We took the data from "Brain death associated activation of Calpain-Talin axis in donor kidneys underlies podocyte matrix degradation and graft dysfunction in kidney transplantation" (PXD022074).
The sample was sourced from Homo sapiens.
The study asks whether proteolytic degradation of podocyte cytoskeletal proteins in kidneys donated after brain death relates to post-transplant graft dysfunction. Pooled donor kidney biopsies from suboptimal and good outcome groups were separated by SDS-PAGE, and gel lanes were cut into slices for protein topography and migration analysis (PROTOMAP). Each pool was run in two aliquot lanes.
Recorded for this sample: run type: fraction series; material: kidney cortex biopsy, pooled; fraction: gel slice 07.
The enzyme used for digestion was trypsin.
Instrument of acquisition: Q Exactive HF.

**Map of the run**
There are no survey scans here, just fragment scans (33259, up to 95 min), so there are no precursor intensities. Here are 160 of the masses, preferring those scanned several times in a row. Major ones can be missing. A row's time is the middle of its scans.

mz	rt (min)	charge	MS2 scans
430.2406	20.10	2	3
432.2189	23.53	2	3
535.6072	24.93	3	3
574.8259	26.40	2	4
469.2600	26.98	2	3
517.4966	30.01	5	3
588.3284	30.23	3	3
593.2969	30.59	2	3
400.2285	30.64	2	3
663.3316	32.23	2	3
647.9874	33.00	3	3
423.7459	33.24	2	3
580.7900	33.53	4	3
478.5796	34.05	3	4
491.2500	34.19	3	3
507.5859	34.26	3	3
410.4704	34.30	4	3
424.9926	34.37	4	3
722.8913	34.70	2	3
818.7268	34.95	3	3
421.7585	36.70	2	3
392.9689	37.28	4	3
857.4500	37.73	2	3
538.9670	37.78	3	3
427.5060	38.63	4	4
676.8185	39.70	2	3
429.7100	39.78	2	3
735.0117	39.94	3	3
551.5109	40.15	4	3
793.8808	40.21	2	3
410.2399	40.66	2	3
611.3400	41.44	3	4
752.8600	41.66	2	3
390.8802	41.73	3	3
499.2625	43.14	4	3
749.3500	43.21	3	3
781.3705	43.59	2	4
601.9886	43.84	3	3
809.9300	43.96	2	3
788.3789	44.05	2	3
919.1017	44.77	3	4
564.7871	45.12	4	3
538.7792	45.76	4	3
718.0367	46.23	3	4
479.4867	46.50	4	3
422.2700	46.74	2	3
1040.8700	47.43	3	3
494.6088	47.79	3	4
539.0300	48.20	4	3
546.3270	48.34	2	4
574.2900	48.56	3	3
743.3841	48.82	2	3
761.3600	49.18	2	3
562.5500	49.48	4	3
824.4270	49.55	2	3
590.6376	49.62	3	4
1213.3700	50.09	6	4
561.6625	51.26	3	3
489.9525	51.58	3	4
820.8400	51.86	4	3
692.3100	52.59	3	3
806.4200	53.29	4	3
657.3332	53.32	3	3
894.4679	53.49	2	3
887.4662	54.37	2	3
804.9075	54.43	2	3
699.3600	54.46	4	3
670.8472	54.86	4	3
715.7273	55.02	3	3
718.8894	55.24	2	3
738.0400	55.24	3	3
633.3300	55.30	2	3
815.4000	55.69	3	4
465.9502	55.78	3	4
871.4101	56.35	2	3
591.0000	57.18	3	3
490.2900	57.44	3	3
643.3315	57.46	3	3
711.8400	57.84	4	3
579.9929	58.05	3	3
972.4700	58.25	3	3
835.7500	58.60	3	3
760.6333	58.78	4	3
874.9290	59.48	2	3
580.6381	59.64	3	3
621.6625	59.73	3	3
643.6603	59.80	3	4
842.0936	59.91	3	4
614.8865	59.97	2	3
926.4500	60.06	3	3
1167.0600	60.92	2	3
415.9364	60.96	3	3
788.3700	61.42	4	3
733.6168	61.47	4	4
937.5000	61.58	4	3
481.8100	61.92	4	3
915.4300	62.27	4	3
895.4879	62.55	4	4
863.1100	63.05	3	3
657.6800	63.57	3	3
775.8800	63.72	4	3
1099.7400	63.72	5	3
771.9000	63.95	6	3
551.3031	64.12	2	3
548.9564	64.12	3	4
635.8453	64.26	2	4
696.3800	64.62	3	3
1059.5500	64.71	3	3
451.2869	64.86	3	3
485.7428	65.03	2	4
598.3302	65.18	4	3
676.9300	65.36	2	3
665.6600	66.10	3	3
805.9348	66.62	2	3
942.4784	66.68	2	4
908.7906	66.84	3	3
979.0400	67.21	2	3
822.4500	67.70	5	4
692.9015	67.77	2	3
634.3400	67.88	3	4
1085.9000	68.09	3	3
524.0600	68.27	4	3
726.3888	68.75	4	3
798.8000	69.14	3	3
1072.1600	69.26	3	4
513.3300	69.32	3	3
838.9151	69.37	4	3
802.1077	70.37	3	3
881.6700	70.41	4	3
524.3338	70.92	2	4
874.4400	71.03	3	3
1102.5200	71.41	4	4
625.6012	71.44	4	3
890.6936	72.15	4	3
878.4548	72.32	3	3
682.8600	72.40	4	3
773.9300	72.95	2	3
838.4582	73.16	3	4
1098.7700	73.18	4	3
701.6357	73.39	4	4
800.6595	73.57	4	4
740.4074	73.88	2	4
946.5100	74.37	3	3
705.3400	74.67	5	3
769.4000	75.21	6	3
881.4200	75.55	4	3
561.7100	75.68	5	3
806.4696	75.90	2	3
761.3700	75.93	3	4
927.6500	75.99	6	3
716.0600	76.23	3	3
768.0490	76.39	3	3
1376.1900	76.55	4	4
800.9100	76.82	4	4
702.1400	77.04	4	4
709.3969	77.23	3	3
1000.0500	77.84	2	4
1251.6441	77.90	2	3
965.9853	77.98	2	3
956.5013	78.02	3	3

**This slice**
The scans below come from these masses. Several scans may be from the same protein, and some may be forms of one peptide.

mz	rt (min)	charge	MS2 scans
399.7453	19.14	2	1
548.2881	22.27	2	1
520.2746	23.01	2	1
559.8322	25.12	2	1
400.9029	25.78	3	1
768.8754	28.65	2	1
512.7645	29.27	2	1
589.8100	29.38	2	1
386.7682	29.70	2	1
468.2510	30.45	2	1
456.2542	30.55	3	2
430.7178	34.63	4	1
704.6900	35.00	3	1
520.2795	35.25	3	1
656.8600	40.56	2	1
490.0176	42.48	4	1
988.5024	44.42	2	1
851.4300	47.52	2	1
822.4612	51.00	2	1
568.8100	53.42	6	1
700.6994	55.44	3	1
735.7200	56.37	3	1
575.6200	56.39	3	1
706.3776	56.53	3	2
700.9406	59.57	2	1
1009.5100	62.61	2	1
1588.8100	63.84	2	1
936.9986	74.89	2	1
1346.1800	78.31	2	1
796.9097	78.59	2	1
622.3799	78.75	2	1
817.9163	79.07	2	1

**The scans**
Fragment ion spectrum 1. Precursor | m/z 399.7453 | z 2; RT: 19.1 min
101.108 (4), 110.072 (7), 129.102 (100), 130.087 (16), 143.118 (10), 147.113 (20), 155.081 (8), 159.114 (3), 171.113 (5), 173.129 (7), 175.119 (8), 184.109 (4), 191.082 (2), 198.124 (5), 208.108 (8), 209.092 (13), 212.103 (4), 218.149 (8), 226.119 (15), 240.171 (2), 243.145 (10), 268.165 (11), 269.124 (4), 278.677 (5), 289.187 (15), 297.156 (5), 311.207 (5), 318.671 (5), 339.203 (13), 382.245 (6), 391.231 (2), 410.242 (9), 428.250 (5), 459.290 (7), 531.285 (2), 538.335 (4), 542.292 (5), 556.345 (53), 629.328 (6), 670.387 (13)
ID: KNPGIAAK
Estimated confidence: 99%
Lower-ranked matches: none in contention
Matched peaks: 101.108: a1, 129.102: y1-H2O, 130.087: y1-NH3, 147.113: y1, 218.149: y2, 226.119: b2-NH3, 243.145: b2, 268.165: PGI internal, 269.124: NPG internal, 278.677: y6++, 289.187: y3, 339.203: PGIA internal, 391.231: p-NH3++, 410.242: PGIAA internal, 459.290: y5, 556.345: y6, 670.387: y7

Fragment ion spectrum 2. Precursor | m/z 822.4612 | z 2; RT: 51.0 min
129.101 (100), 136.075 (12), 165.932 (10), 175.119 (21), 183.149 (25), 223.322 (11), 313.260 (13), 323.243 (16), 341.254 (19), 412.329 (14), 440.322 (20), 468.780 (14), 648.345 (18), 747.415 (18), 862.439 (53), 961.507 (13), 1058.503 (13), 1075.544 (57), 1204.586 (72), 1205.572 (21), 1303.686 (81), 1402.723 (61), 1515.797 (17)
ID: KLVVENVDVLTQMR
Estimated confidence: 99%
Lower-ranked matches: none in contention
Matched peaks: 175.119: y1, 313.260: a3, 323.243: b3-H2O, 341.254: b3, 440.322: b4, 648.345: y5, 747.415: y6, 862.439: y7, 961.507: y8, 1058.503: y9-NH3, 1075.544: y9, 1204.586: y10, 1303.686: y11, 1402.723: y12, 1515.797: y13

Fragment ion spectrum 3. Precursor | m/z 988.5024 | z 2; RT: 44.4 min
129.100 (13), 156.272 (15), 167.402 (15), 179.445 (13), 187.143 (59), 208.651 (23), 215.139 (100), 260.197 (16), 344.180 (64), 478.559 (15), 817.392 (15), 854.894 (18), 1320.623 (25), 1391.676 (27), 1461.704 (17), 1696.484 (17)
ID: TLELQASSAQDKEEWIK
Estimated confidence: 90%
Lower-ranked matches: none in contention
Matched peaks: 187.143: a2, 215.139: b2, 260.197: y2, 344.180: b3, 1391.676: y12

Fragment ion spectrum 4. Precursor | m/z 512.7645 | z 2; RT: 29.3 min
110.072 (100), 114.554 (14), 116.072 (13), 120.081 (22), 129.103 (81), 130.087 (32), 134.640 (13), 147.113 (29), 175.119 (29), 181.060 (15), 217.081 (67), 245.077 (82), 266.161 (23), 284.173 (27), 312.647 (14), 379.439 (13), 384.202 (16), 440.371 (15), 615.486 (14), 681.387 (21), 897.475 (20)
ID: DEVFHIHK
Estimated confidence: 85%
Lower-ranked matches: something unlisted (confidence 15%)
Matched peaks: 110.072: imm. H, 120.081: imm. F, 129.103: y1-H2O, 130.087: y1-NH3, 147.113: y1, 217.081: a2, 245.077: b2, 266.161: y2-H2O, 284.173: y2, 384.202: VFH internal, 681.387: y5

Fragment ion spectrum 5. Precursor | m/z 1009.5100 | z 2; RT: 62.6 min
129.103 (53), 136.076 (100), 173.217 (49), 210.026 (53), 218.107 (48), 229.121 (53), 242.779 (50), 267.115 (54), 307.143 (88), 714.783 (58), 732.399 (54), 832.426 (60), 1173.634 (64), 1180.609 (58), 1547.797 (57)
ID: AYVNRLDLLDQVFYC[Carbamidomethyl]K with an M+1 precursor
Estimated confidence: 80%
Lower-ranked matches: AYVNRLDLLDQ[Deamidated]VFYC[Carbamidomethyl]K (confidence 5%); something unlisted (confidence 15%)
The extra dalton could be deamidation or an isotope peak.
Matched peaks for the first candidate: 129.103: y1-H2O, 136.076: imm. Y, 307.143: y2, 832.426: b7, 1173.634: b10, 1547.797: b13

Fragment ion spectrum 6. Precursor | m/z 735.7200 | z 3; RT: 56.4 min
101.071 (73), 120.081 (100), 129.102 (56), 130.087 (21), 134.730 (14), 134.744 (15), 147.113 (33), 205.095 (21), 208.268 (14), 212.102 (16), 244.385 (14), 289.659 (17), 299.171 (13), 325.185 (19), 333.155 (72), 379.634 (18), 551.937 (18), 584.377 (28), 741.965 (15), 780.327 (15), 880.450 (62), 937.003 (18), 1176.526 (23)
ID: FGQLGLNDENDRYVPNLLK
Estimated confidence: 85%
Lower-ranked matches: something unlisted (confidence 15%)
Matched peaks: 101.071: imm. Q, 120.081: imm. F, 129.102: y1-H2O, 130.087: y1-NH3, 147.113: y1, 205.095: b2, 212.102: PN internal, 299.171: GQL internal, 325.185: PNL internal, 333.155: b3, 584.377: y5, 880.450: y15++, 937.003: y16++

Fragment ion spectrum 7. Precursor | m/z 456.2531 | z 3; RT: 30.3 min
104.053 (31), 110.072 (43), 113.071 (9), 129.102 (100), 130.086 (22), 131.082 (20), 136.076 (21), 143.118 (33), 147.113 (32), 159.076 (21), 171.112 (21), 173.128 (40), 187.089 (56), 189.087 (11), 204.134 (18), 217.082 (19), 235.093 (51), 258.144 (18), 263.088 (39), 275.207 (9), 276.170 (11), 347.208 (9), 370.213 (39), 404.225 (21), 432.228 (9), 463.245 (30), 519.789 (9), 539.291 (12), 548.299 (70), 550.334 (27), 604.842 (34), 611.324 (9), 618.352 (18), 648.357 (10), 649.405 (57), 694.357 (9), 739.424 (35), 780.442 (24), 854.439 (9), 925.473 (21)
ID: ASLGLADHRELGK
Estimated confidence: 99%
Lower-ranked matches: none in contention
Matched peaks: 110.072: imm. H, 129.102: y1-H2O, 130.086: y1-NH3, 131.082: a2, 147.113: y1, 159.076: b2, 204.134: y2, 258.144: SLG internal, 370.213: y6++, 463.245: y8++, 519.789: y9++, 539.291: y10-H2O++, 548.299: y10++, 604.842: y11++, 648.357: y12++, 739.424: y6

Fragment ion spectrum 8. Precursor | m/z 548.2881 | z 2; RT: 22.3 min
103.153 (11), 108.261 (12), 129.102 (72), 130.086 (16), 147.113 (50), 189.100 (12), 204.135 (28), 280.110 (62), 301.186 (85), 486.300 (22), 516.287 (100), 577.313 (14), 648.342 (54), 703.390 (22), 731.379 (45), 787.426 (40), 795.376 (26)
ID: RTYVGAM[Oxidation]PGK
Estimated confidence: 90%
Lower-ranked matches: none in contention
Matched peaks: 129.102: y1-H2O, 130.086: y1-NH3, 147.113: y1, 204.135: y2, 301.186: y3, 516.287: p-CH4SO++, 577.313: b5, 648.342: b6, 731.379: b7-CH4SO, 795.376: b7

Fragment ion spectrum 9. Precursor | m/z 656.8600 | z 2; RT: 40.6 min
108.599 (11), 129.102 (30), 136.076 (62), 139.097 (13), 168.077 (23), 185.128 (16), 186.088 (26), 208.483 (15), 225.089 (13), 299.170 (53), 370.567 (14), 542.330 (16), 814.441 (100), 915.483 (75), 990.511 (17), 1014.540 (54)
ID: QGIVTPIEAQTR
Estimated confidence: 80%
Lower-ranked matches: something unlisted (confidence 20%)
Matched peaks: 168.077: b2-H2O, 186.088: b2, 299.170: b3, 814.441: y7, 915.483: y8, 1014.540: y9

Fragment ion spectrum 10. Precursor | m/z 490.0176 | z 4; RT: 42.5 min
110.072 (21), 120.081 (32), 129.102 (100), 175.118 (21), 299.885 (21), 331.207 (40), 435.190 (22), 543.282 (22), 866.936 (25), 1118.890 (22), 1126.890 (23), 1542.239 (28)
ID: KKPSLDDLKELM[Oxidation]PDVGR
Estimated confidence: 90%
Lower-ranked matches: none in contention
Matched peaks: 129.102: b2++, 175.118: y1, 331.207: y3, 543.282: y5

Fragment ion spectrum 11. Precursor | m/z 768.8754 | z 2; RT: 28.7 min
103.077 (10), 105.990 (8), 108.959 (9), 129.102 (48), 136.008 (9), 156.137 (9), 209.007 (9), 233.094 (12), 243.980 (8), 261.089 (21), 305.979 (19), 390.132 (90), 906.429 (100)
ID: MEEIKPASASC[Carbamidomethyl]VSK
Estimated confidence: 60%
Lower-ranked matches: something unlisted (confidence 40%)
Matched peaks: 129.102: y1-H2O, 233.094: a2, 261.089: b2, 390.132: b3, 906.429: y9

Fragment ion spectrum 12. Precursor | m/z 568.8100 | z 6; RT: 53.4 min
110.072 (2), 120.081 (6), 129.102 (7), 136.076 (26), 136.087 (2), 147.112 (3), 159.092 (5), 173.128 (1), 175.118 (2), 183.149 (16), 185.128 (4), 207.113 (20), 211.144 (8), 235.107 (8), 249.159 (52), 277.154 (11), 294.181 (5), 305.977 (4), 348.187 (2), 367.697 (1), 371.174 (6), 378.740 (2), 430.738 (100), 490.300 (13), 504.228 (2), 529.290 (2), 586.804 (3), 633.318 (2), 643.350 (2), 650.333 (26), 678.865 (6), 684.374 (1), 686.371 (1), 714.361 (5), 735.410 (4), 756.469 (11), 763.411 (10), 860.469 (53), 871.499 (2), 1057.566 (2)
ID: unidentified

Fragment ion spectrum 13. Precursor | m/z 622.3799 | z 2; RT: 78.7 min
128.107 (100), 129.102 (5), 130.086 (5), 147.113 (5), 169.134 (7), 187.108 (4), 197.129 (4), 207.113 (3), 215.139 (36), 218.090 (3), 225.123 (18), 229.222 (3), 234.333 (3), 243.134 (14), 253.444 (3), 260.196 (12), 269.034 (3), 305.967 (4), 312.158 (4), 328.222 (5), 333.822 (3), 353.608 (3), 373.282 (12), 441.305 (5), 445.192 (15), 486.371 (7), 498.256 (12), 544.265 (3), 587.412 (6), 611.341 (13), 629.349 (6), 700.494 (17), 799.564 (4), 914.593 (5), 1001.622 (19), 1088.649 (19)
ID: [Acetyl]-LSSDVLTLLIK
Estimated confidence: 85%
Lower-ranked matches: something unlisted (confidence 15%)
Matched peaks: 128.107: a1, 129.102: y1-H2O, 130.086: y1-NH3, 147.113: y1, 215.139: a2, 225.123: b2-H2O, 243.134: b2, 260.196: y2, 312.158: b3-H2O, 328.222: LTL internal, 373.282: y3, 441.305: LTLL internal, 445.192: b4, 486.371: y4, 544.265: b5, 587.412: y5, 700.494: y6, 799.564: y7, 914.593: y8, 1001.622: y9, 1088.649: y10

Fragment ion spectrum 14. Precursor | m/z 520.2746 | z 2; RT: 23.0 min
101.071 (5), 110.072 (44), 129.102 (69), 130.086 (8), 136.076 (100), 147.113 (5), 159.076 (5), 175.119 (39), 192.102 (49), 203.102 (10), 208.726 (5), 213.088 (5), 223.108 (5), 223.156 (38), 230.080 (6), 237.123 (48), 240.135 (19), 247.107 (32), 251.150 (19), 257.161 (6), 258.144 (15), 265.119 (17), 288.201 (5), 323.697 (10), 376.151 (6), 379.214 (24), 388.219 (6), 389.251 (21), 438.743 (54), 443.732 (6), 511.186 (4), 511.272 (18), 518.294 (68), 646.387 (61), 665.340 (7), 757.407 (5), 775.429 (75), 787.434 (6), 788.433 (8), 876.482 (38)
ID: YTEKETLR
Estimated confidence: 99%
Lower-ranked matches: none in contention
Matched peaks: 136.076: imm. Y, 175.119: y1, 237.123: a2, 240.135: EK-H2O internal, 247.107: b2-H2O, 258.144: EK internal, 265.119: b2, 288.201: y2, 323.697: y5++, 376.151: b3-H2O, 379.214: y6-H2O++, 388.219: y6++, 389.251: y3, 438.743: y7++, 511.272: p-H2O++, 518.294: y4, 646.387: y5, 775.429: y6, 876.482: y7

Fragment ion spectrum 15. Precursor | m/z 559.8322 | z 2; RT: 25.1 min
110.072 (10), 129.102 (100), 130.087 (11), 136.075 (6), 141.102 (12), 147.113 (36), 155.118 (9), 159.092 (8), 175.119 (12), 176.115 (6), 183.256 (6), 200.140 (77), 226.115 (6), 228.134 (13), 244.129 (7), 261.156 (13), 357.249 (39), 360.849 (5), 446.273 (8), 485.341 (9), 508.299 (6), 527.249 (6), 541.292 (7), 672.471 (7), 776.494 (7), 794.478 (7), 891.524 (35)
ID: NIDYKKPLK
Estimated confidence: 99%
Lower-ranked matches: none in contention
Matched peaks: 129.102: y1-H2O, 130.087: y1-NH3, 136.075: imm. Y, 147.113: y1, 200.140: a2, 228.134: b2, 357.249: y3, 446.273: y7++, 485.341: y4, 776.494: y6, 891.524: y7

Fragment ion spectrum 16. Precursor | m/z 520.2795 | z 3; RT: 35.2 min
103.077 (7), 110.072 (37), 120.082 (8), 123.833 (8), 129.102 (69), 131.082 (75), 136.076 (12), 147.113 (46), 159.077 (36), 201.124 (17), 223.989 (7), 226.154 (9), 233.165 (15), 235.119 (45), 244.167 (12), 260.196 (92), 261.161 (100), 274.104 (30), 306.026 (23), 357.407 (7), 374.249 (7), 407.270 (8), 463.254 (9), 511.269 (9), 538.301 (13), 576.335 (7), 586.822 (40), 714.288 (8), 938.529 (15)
ID: SADLPHSFKLTQSK
Estimated confidence: 99%
Lower-ranked matches: none in contention
Matched peaks: 110.072: imm. H, 120.082: imm. F, 129.102: y1-H2O, 131.082: a2, 147.113: y1, 159.077: b2, 235.119: PH internal, 274.104: b3, 463.254: y4, 538.301: y9++, 576.335: y5, 586.822: y10++, 938.529: y8

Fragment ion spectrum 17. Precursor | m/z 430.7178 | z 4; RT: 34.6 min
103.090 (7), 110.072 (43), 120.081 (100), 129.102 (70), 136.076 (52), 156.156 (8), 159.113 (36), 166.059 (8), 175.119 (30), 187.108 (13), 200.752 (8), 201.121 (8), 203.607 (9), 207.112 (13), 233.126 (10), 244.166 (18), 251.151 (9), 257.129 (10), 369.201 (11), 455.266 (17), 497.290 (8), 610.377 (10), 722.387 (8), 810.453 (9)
ID: FSVGGM[Oxidation]TDVAEIKGHR
Estimated confidence: 90%
Lower-ranked matches: none in contention
Matched peaks: 110.072: imm. H, 120.081: imm. F, 159.113: SV-CO internal, 175.119: y1, 187.108: SV internal, 207.112: a2, 369.201: y3, 455.266: y8++, 497.290: y4, 610.377: y5, 722.387: y6-NH3, 810.453: y7

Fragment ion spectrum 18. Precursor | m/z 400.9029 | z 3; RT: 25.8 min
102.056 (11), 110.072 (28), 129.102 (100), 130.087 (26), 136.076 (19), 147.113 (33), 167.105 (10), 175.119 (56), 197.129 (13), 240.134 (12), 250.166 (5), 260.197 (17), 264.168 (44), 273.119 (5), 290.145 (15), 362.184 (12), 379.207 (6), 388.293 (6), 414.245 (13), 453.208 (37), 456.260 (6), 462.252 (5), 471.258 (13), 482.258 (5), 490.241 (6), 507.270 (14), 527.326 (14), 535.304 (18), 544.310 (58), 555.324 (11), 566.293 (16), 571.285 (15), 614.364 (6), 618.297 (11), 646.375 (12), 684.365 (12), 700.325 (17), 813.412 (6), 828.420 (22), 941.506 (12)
ID: LGREVEEKIK
Estimated confidence: 99%
Lower-ranked matches: none in contention
Matched peaks: 102.056: imm. E, 129.102: y1-H2O, 130.087: y1-NH3, 147.113: y1, 250.166: y4-H2O++, 260.197: y2, 388.293: y3, 456.260: b4, 462.252: b8-H2O++, 471.258: b8++, 535.304: y9-H2O++, 544.310: y9++, 555.324: b5, 646.375: y5, 684.365: b6, 813.412: b7, 941.506: b8
Probably co-isolated: QIHQQLYDR/3 at m/z 400.88, with 175.119: y1, 290.145: y2, 379.207: b3, 453.208: y3, 507.270: b4, 566.293: y4

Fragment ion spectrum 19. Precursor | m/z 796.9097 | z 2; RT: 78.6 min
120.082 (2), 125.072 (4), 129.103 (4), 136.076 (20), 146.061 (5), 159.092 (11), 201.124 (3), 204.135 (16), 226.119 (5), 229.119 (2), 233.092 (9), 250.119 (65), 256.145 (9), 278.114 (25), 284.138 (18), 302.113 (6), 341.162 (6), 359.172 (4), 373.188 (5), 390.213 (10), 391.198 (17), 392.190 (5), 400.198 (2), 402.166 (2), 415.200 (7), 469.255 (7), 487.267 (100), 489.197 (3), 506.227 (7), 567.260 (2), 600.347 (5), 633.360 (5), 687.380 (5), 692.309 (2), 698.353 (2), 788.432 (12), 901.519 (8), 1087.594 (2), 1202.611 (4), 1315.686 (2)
ID: NYLDWLTSIPWGK
Estimated confidence: 99%
Lower-ranked matches: none in contention
Matched peaks: 129.103: y1-H2O, 136.076: imm. Y, 159.092: imm. W, 201.124: SI internal, 204.135: y2, 229.119: LD internal, 250.119: a2, 256.145: PW-CO internal, 278.114: b2, 284.138: PW internal, 302.113: DW internal, 341.162: PWG internal, 373.188: b3-H2O, 390.213: y3, 391.198: b3, 415.200: LDW internal, 469.255: y4-H2O, 487.267: y4, 489.197: b4-NH3, 506.227: b4, 600.347: y5, 687.380: y6, 692.309: b5, 788.432: y7, 901.519: y8, 1087.594: y9, 1202.611: y10, 1315.686: y11

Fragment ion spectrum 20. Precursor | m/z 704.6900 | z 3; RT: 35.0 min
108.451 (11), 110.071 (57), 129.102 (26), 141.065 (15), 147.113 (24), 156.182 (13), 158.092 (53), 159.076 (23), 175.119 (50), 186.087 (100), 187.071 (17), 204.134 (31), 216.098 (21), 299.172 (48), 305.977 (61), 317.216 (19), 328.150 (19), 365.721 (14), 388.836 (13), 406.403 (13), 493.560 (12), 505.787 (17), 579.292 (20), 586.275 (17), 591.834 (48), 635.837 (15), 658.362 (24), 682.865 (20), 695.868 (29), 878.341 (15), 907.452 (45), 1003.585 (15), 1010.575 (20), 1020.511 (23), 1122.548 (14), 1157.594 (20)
ID: NAIAKDNDIHSEVSTAELGK
Estimated confidence: 90%
Lower-ranked matches: none in contention
Matched peaks: 110.071: imm. H, 129.102: y1-H2O, 147.113: y1, 158.092: a2, 186.087: b2, 204.134: y2, 299.172: b3, 317.216: y3, 579.292: y11++, 635.837: y12++, 907.452: y17++, 1020.511: y10, 1157.594: y11

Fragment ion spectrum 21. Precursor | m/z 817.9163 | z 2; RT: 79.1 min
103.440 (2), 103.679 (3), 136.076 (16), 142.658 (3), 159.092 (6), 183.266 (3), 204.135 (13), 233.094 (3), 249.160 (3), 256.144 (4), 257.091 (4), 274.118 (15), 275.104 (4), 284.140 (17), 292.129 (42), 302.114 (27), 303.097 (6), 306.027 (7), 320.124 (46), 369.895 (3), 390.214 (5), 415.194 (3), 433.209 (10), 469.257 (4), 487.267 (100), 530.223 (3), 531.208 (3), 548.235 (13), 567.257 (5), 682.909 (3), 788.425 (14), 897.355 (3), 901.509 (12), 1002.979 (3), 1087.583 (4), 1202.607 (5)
Against scan 19, this peptide measures about 42.01 Da heavier. The peaks in common include scan 19's y2, y3, y4, y7, y8, y9 and y10. Moved by the same mass: scan 19's b2 to 320.124, b3 to 433.209, b4 to 548.235.
ID: [Acetyl]-NYLDWLTSIPWGK
Estimated confidence: 70%
Lower-ranked matches: something unlisted (confidence 30%)
Matched peaks: 136.076: imm. Y, 159.092: imm. W, 204.135: y2, 256.144: PW-CO internal, 284.140: PW internal, 292.129: a2, 302.114: b2-H2O, 303.097: b2-NH3, 320.124: b2, 390.214: y3, 415.194: b3-H2O, 433.209: b3, 469.257: y4-H2O, 487.267: y4, 530.223: b4-H2O, 531.208: b4-NH3, 548.235: b4, 788.425: y7, 901.509: y8, 1087.583: y9, 1202.607: y10

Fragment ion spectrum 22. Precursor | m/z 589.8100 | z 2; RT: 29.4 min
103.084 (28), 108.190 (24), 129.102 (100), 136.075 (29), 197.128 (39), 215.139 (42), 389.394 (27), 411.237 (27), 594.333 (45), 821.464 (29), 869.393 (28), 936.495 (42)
ID: ELDNLQYRK
Estimated confidence: 85%
Lower-ranked matches: something unlisted (confidence 15%)
Matched peaks: 129.102: y1-H2O, 136.075: imm. Y, 215.139: a2, 411.237: y6++, 594.333: y4, 821.464: y6, 936.495: y7

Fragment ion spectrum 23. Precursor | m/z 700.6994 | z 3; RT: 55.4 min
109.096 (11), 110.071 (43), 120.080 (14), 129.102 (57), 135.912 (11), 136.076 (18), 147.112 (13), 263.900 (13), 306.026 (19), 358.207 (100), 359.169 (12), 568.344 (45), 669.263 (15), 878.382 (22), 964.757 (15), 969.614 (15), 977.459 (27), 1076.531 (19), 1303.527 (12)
ID: KYADGEVDVVVLEDPLPGGK
Estimated confidence: 90%
Lower-ranked matches: none in contention
Matched peaks: 129.102: y1-H2O, 136.076: imm. Y, 147.112: y1, 358.207: y4, 568.344: y6, 878.382: b8, 977.459: b9, 1076.531: b10

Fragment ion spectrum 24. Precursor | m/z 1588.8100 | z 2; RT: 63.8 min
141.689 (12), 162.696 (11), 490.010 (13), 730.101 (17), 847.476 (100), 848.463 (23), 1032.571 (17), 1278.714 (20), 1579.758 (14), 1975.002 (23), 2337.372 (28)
ID: IVSGEAESVEVTPENLQDFVGKPVFTVER with an M+1 precursor
Estimated confidence: 55%
Lower-ranked matches: IVSGEAESVEVTPEN[Deamidated]LQDFVGKPVFTVER (confidence 5%); something unlisted (confidence 40%)
The extra dalton could be deamidation or an isotope peak.
Matched peaks for the first candidate: 847.476: y7, 1032.571: y9, 1278.714: y11, 1975.002: y17

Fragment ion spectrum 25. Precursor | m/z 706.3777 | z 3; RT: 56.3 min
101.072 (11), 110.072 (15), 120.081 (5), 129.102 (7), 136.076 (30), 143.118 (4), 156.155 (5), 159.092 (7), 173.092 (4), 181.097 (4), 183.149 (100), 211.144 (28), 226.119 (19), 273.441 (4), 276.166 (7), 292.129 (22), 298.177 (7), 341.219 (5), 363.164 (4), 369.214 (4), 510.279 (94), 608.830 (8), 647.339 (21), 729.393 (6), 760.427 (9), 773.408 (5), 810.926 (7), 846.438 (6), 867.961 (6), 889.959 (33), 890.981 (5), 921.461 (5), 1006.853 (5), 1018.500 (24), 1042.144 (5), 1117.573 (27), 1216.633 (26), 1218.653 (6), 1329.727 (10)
ID: GAPISAYQIVVEELHPHRT
Estimated confidence: 99%
Lower-ranked matches: none in contention
Matched peaks: 101.072: a2, 110.072: imm. H, 136.076: imm. Y, 183.149: PI-CO internal, 211.144: PI internal, 226.119: b3, 276.166: y2, 292.129: YQ internal, 298.177: PIS internal, 341.219: QIV internal, 363.164: AYQ internal, 369.214: APIS internal, 510.279: y4, 608.830: y10++, 647.339: y5, 729.393: y12++, 760.427: y6, 810.926: y13++, 846.438: y14++, 889.959: y15++, 1018.500: y8, 1117.573: y9, 1216.633: y10, 1329.727: y11

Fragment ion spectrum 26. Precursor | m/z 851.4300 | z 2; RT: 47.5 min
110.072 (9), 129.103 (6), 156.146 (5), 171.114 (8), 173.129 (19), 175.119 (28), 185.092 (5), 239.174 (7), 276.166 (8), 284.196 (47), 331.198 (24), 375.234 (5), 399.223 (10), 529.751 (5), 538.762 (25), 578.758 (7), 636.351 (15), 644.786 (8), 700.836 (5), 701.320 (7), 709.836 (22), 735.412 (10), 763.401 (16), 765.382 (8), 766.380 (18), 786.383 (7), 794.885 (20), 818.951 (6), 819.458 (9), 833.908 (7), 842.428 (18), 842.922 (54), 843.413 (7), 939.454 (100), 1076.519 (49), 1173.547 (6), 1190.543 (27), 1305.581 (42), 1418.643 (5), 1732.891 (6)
ID: LGLLDNHSSEFNVTR
Estimated confidence: 99%
Lower-ranked matches: none in contention
Matched peaks: 110.072: imm. H, 171.114: b2, 175.119: y1, 276.166: y2, 284.196: b3, 375.234: y3, 399.223: GLLD internal, 529.751: y9-H2O++, 538.762: y9++, 636.351: y5, 644.786: y11-NH3++, 700.836: y12-H2O++, 701.320: y12-NH3++, 709.836: y12++, 735.412: a7, 763.401: b7, 765.382: y6, 766.380: y13++, 786.383: y14-NH3++, 794.885: y14++, 842.428: p-H2O++, 842.922: p-NH3++, 939.454: y8, 1076.519: y9, 1173.547: y10-NH3, 1190.543: y10, 1305.581: y11, 1418.643: y12

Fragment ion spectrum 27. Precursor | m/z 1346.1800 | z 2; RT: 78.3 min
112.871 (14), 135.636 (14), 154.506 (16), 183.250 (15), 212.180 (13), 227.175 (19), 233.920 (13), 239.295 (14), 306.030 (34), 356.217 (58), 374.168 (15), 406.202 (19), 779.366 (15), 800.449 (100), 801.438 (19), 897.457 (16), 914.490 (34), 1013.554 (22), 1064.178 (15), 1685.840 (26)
ID: LLEIYEMLGEEEDIVNPSNELIK with an M+1 precursor
Estimated confidence: 90%
Lower-ranked matches: none in contention
Matched peaks: 227.175: b2, 356.217: b3, 800.449: y7, 897.457: y8-NH3, 914.490: y8, 1013.554: y9

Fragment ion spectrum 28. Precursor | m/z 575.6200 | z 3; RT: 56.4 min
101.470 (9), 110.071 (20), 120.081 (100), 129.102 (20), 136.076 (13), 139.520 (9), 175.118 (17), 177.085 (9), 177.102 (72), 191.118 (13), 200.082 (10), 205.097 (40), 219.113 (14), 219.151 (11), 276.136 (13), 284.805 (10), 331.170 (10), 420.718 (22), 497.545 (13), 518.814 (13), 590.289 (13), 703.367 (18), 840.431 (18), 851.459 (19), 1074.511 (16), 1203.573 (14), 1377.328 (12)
ID: GFAFVEFSHLQDATR
Estimated confidence: 99%
Lower-ranked matches: none in contention
Matched peaks: 110.071: imm. H, 120.081: imm. F, 175.118: y1, 177.102: a2, 191.118: FA-CO internal, 205.097: b2, 219.113: FA internal, 276.136: b3, 420.718: y7++, 590.289: y5, 703.367: y6, 840.431: y7, 1203.573: y10

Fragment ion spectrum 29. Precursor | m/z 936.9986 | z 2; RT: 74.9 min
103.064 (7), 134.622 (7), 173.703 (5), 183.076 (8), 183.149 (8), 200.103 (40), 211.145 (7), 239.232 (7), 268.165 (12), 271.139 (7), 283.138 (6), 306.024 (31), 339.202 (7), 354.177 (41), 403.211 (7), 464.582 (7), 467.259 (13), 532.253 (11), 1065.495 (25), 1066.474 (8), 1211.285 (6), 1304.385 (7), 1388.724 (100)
ID: AQATIPLLGYVVDEMPR
Estimated confidence: 90%
Lower-ranked matches: none in contention
Matched peaks: 183.076: b2-NH3, 183.149: IP-CO internal, 200.103: b2, 211.145: IP internal, 271.139: b3, 354.177: b4-H2O, 403.211: y3, 467.259: b5-H2O, 532.253: y4, 1065.495: y9, 1388.724: y12

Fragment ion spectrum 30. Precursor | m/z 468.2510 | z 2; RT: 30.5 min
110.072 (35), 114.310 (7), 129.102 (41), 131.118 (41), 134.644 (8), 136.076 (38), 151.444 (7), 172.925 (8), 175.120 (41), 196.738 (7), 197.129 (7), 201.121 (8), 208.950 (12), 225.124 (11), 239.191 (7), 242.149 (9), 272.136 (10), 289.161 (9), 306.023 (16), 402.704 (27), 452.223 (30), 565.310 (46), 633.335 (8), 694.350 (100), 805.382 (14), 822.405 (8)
ID: LQEIYNR
Estimated confidence: 99%
Lower-ranked matches: none in contention
Matched peaks: 136.076: imm. Y, 175.120: y1, 225.124: b2-NH3, 242.149: b2, 272.136: y2-NH3, 289.161: y2, 402.704: y6-H2O++, 452.223: y3, 565.310: y4, 694.350: y5, 805.382: y6-NH3, 822.405: y6

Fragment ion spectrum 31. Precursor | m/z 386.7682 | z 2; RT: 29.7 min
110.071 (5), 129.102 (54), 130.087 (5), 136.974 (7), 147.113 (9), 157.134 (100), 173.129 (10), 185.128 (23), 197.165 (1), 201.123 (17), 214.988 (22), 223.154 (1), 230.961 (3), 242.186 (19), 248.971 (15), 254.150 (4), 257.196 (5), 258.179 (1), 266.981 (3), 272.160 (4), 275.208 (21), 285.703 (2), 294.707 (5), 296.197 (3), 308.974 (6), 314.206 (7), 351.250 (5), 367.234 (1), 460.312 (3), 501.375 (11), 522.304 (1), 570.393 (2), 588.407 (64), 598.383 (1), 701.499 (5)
ID: ALSLLKK
Estimated confidence: 99%
Lower-ranked matches: none in contention
Matched peaks: 129.102: y1-H2O, 130.087: y1-NH3, 147.113: y1, 157.134: a2, 173.129: LS-CO internal, 185.128: b2, 201.123: LS internal, 242.186: LK internal, 254.150: b3-H2O, 257.196: y2-H2O, 258.179: y2-NH3, 272.160: b3, 275.208: y2, 285.703: y5-H2O++, 294.707: y5++, 296.197: LSL-H2O internal, 314.206: LSL internal, 351.250: y6++, 367.234: b4-H2O, 501.375: y4, 570.393: y5-H2O, 588.407: y5, 701.499: y6

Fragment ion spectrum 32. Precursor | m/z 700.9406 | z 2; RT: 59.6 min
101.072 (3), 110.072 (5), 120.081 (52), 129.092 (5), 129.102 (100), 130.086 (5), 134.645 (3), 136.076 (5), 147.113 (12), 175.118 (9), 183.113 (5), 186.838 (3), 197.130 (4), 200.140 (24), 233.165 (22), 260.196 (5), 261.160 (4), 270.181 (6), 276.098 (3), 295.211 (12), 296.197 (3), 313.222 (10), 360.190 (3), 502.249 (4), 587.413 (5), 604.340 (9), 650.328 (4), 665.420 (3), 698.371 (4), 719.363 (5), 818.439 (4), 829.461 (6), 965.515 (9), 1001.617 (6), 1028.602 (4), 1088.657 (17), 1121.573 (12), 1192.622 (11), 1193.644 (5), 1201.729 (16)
Against scan 13, this peptide measures about 157.12 Da heavier. The peaks in common include scan 13's y1, y2, y5, y9 and y10.
ID: AKLSSDVLTLLIK
Estimated confidence: 99%
Lower-ranked matches: none in contention
Matched peaks: 129.102: y1-H2O, 130.086: y1-NH3, 147.113: y1, 183.113: b2-NH3, 200.140: b2, 260.196: y2, 295.211: b3-H2O, 296.197: b3-NH3, 313.222: b3, 587.413: y5, 665.420: y12++, 1001.617: y9, 1028.602: b10, 1088.657: y10, 1201.729: y11

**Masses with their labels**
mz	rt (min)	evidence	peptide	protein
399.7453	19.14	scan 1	KNPGIAAK	PALM2AKAP2
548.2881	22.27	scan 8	RTYVGAM[Oxidation]PGK	LONP1
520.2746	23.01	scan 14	YTEKETLR	HERC4
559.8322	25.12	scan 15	NIDYKKPLK	HERC4
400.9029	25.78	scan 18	LGREVEEKIK	LONP1
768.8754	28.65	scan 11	MEEIKPASASC[Carbamidomethyl]VSK (uncertain)	FGD4, if the peptide is right
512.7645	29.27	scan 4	DEVFHIHK	NCKAP1
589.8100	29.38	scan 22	ELDNLQYRK	TAOK3 (or a close relative)
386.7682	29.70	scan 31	ALSLLKK	LONP1
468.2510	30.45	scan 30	LQEIYNR	ARHGEF2
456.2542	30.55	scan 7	ASLGLADHRELGK	NCKAP1
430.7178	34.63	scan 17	FSVGGM[Oxidation]TDVAEIKGHR	LONP1
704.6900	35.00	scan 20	NAIAKDNDIHSEVSTAELGK	FGD4
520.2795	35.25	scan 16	SADLPHSFKLTQSK	FGD4
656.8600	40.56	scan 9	QGIVTPIEAQTR (uncertain)	RBM10, if the peptide is right
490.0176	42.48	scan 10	KKPSLDDLKELM[Oxidation]PDVGR	HERC4
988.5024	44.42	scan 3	TLELQASSAQDKEEWIK	FGD4
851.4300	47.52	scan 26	LGLLDNHSSEFNVTR	LONP1
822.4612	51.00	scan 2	KLVVENVDVLTQMR	NCKAP1
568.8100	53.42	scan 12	unassigned	-
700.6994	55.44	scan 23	KYADGEVDVVVLEDPLPGGK	AOC1
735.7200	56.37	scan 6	FGQLGLNDENDRYVPNLLK	HERC4
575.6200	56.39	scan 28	GFAFVEFSHLQDATR	RBM10
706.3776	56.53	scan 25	GAPISAYQIVVEELHPHRT	PTPRK
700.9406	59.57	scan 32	AKLSSDVLTLLIK	LONP1
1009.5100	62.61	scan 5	AYVNRLDLLDQVFYC[Carbamidomethyl]K with an M+1 precursor (uncertain)	FGD4
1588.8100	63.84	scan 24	IVSGEAESVEVTPENLQDFVGKPVFTVER with an M+1 precursor (uncertain)	LONP1, if the peptide is right
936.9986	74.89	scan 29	AQATIPLLGYVVDEMPR	FGD4
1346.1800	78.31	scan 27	LLEIYEMLGEEEDIVNPSNELIK with an M+1 precursor	FGD4
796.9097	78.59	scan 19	NYLDWLTSIPWGK	LONP1
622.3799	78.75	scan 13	[Acetyl]-LSSDVLTLLIK	LONP1
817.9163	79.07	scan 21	[Acetyl]-NYLDWLTSIPWGK (uncertain)	LONP1, if the peptide is right

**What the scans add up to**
- Scans 2, 4 and 7: 3 peptides of Nck-associated protein 1 (NCKAP1, Q9Y2A7). These scans cover residues 298-305, 502-514 and 868-881 of its 1128 residues.
- Scans 3, 5, 16, 20, 27 and 29: 6 peptides of FYVE, RhoGEF and PH domain-containing protein 4 (FGD4, Q96M96). These scans cover residues 220-235, 403-425, 498-514, 532-551 and 685-715 of its 766 residues. Scan 11 may belong here too.
- Scans 6, 10, 14 and 15: 4 peptides of Probable E3 ubiquitin-protein ligase HERC4 (HERC4, Q5GLZ8). These scans cover residues 219-237, 731-739, 827-843 and 1034-1041 of its 1057 residues.
- Scans 8, 13, 17, 18, 19, 26, 31 and 32: 8 peptides of Lon protease homolog, mitochondrial (LONP1, P36776). These scans cover residues 362-368, 379-388, 445-472, 547-572 and 689-701 of its 959 residues. Scans 21 and 24 may belong here too.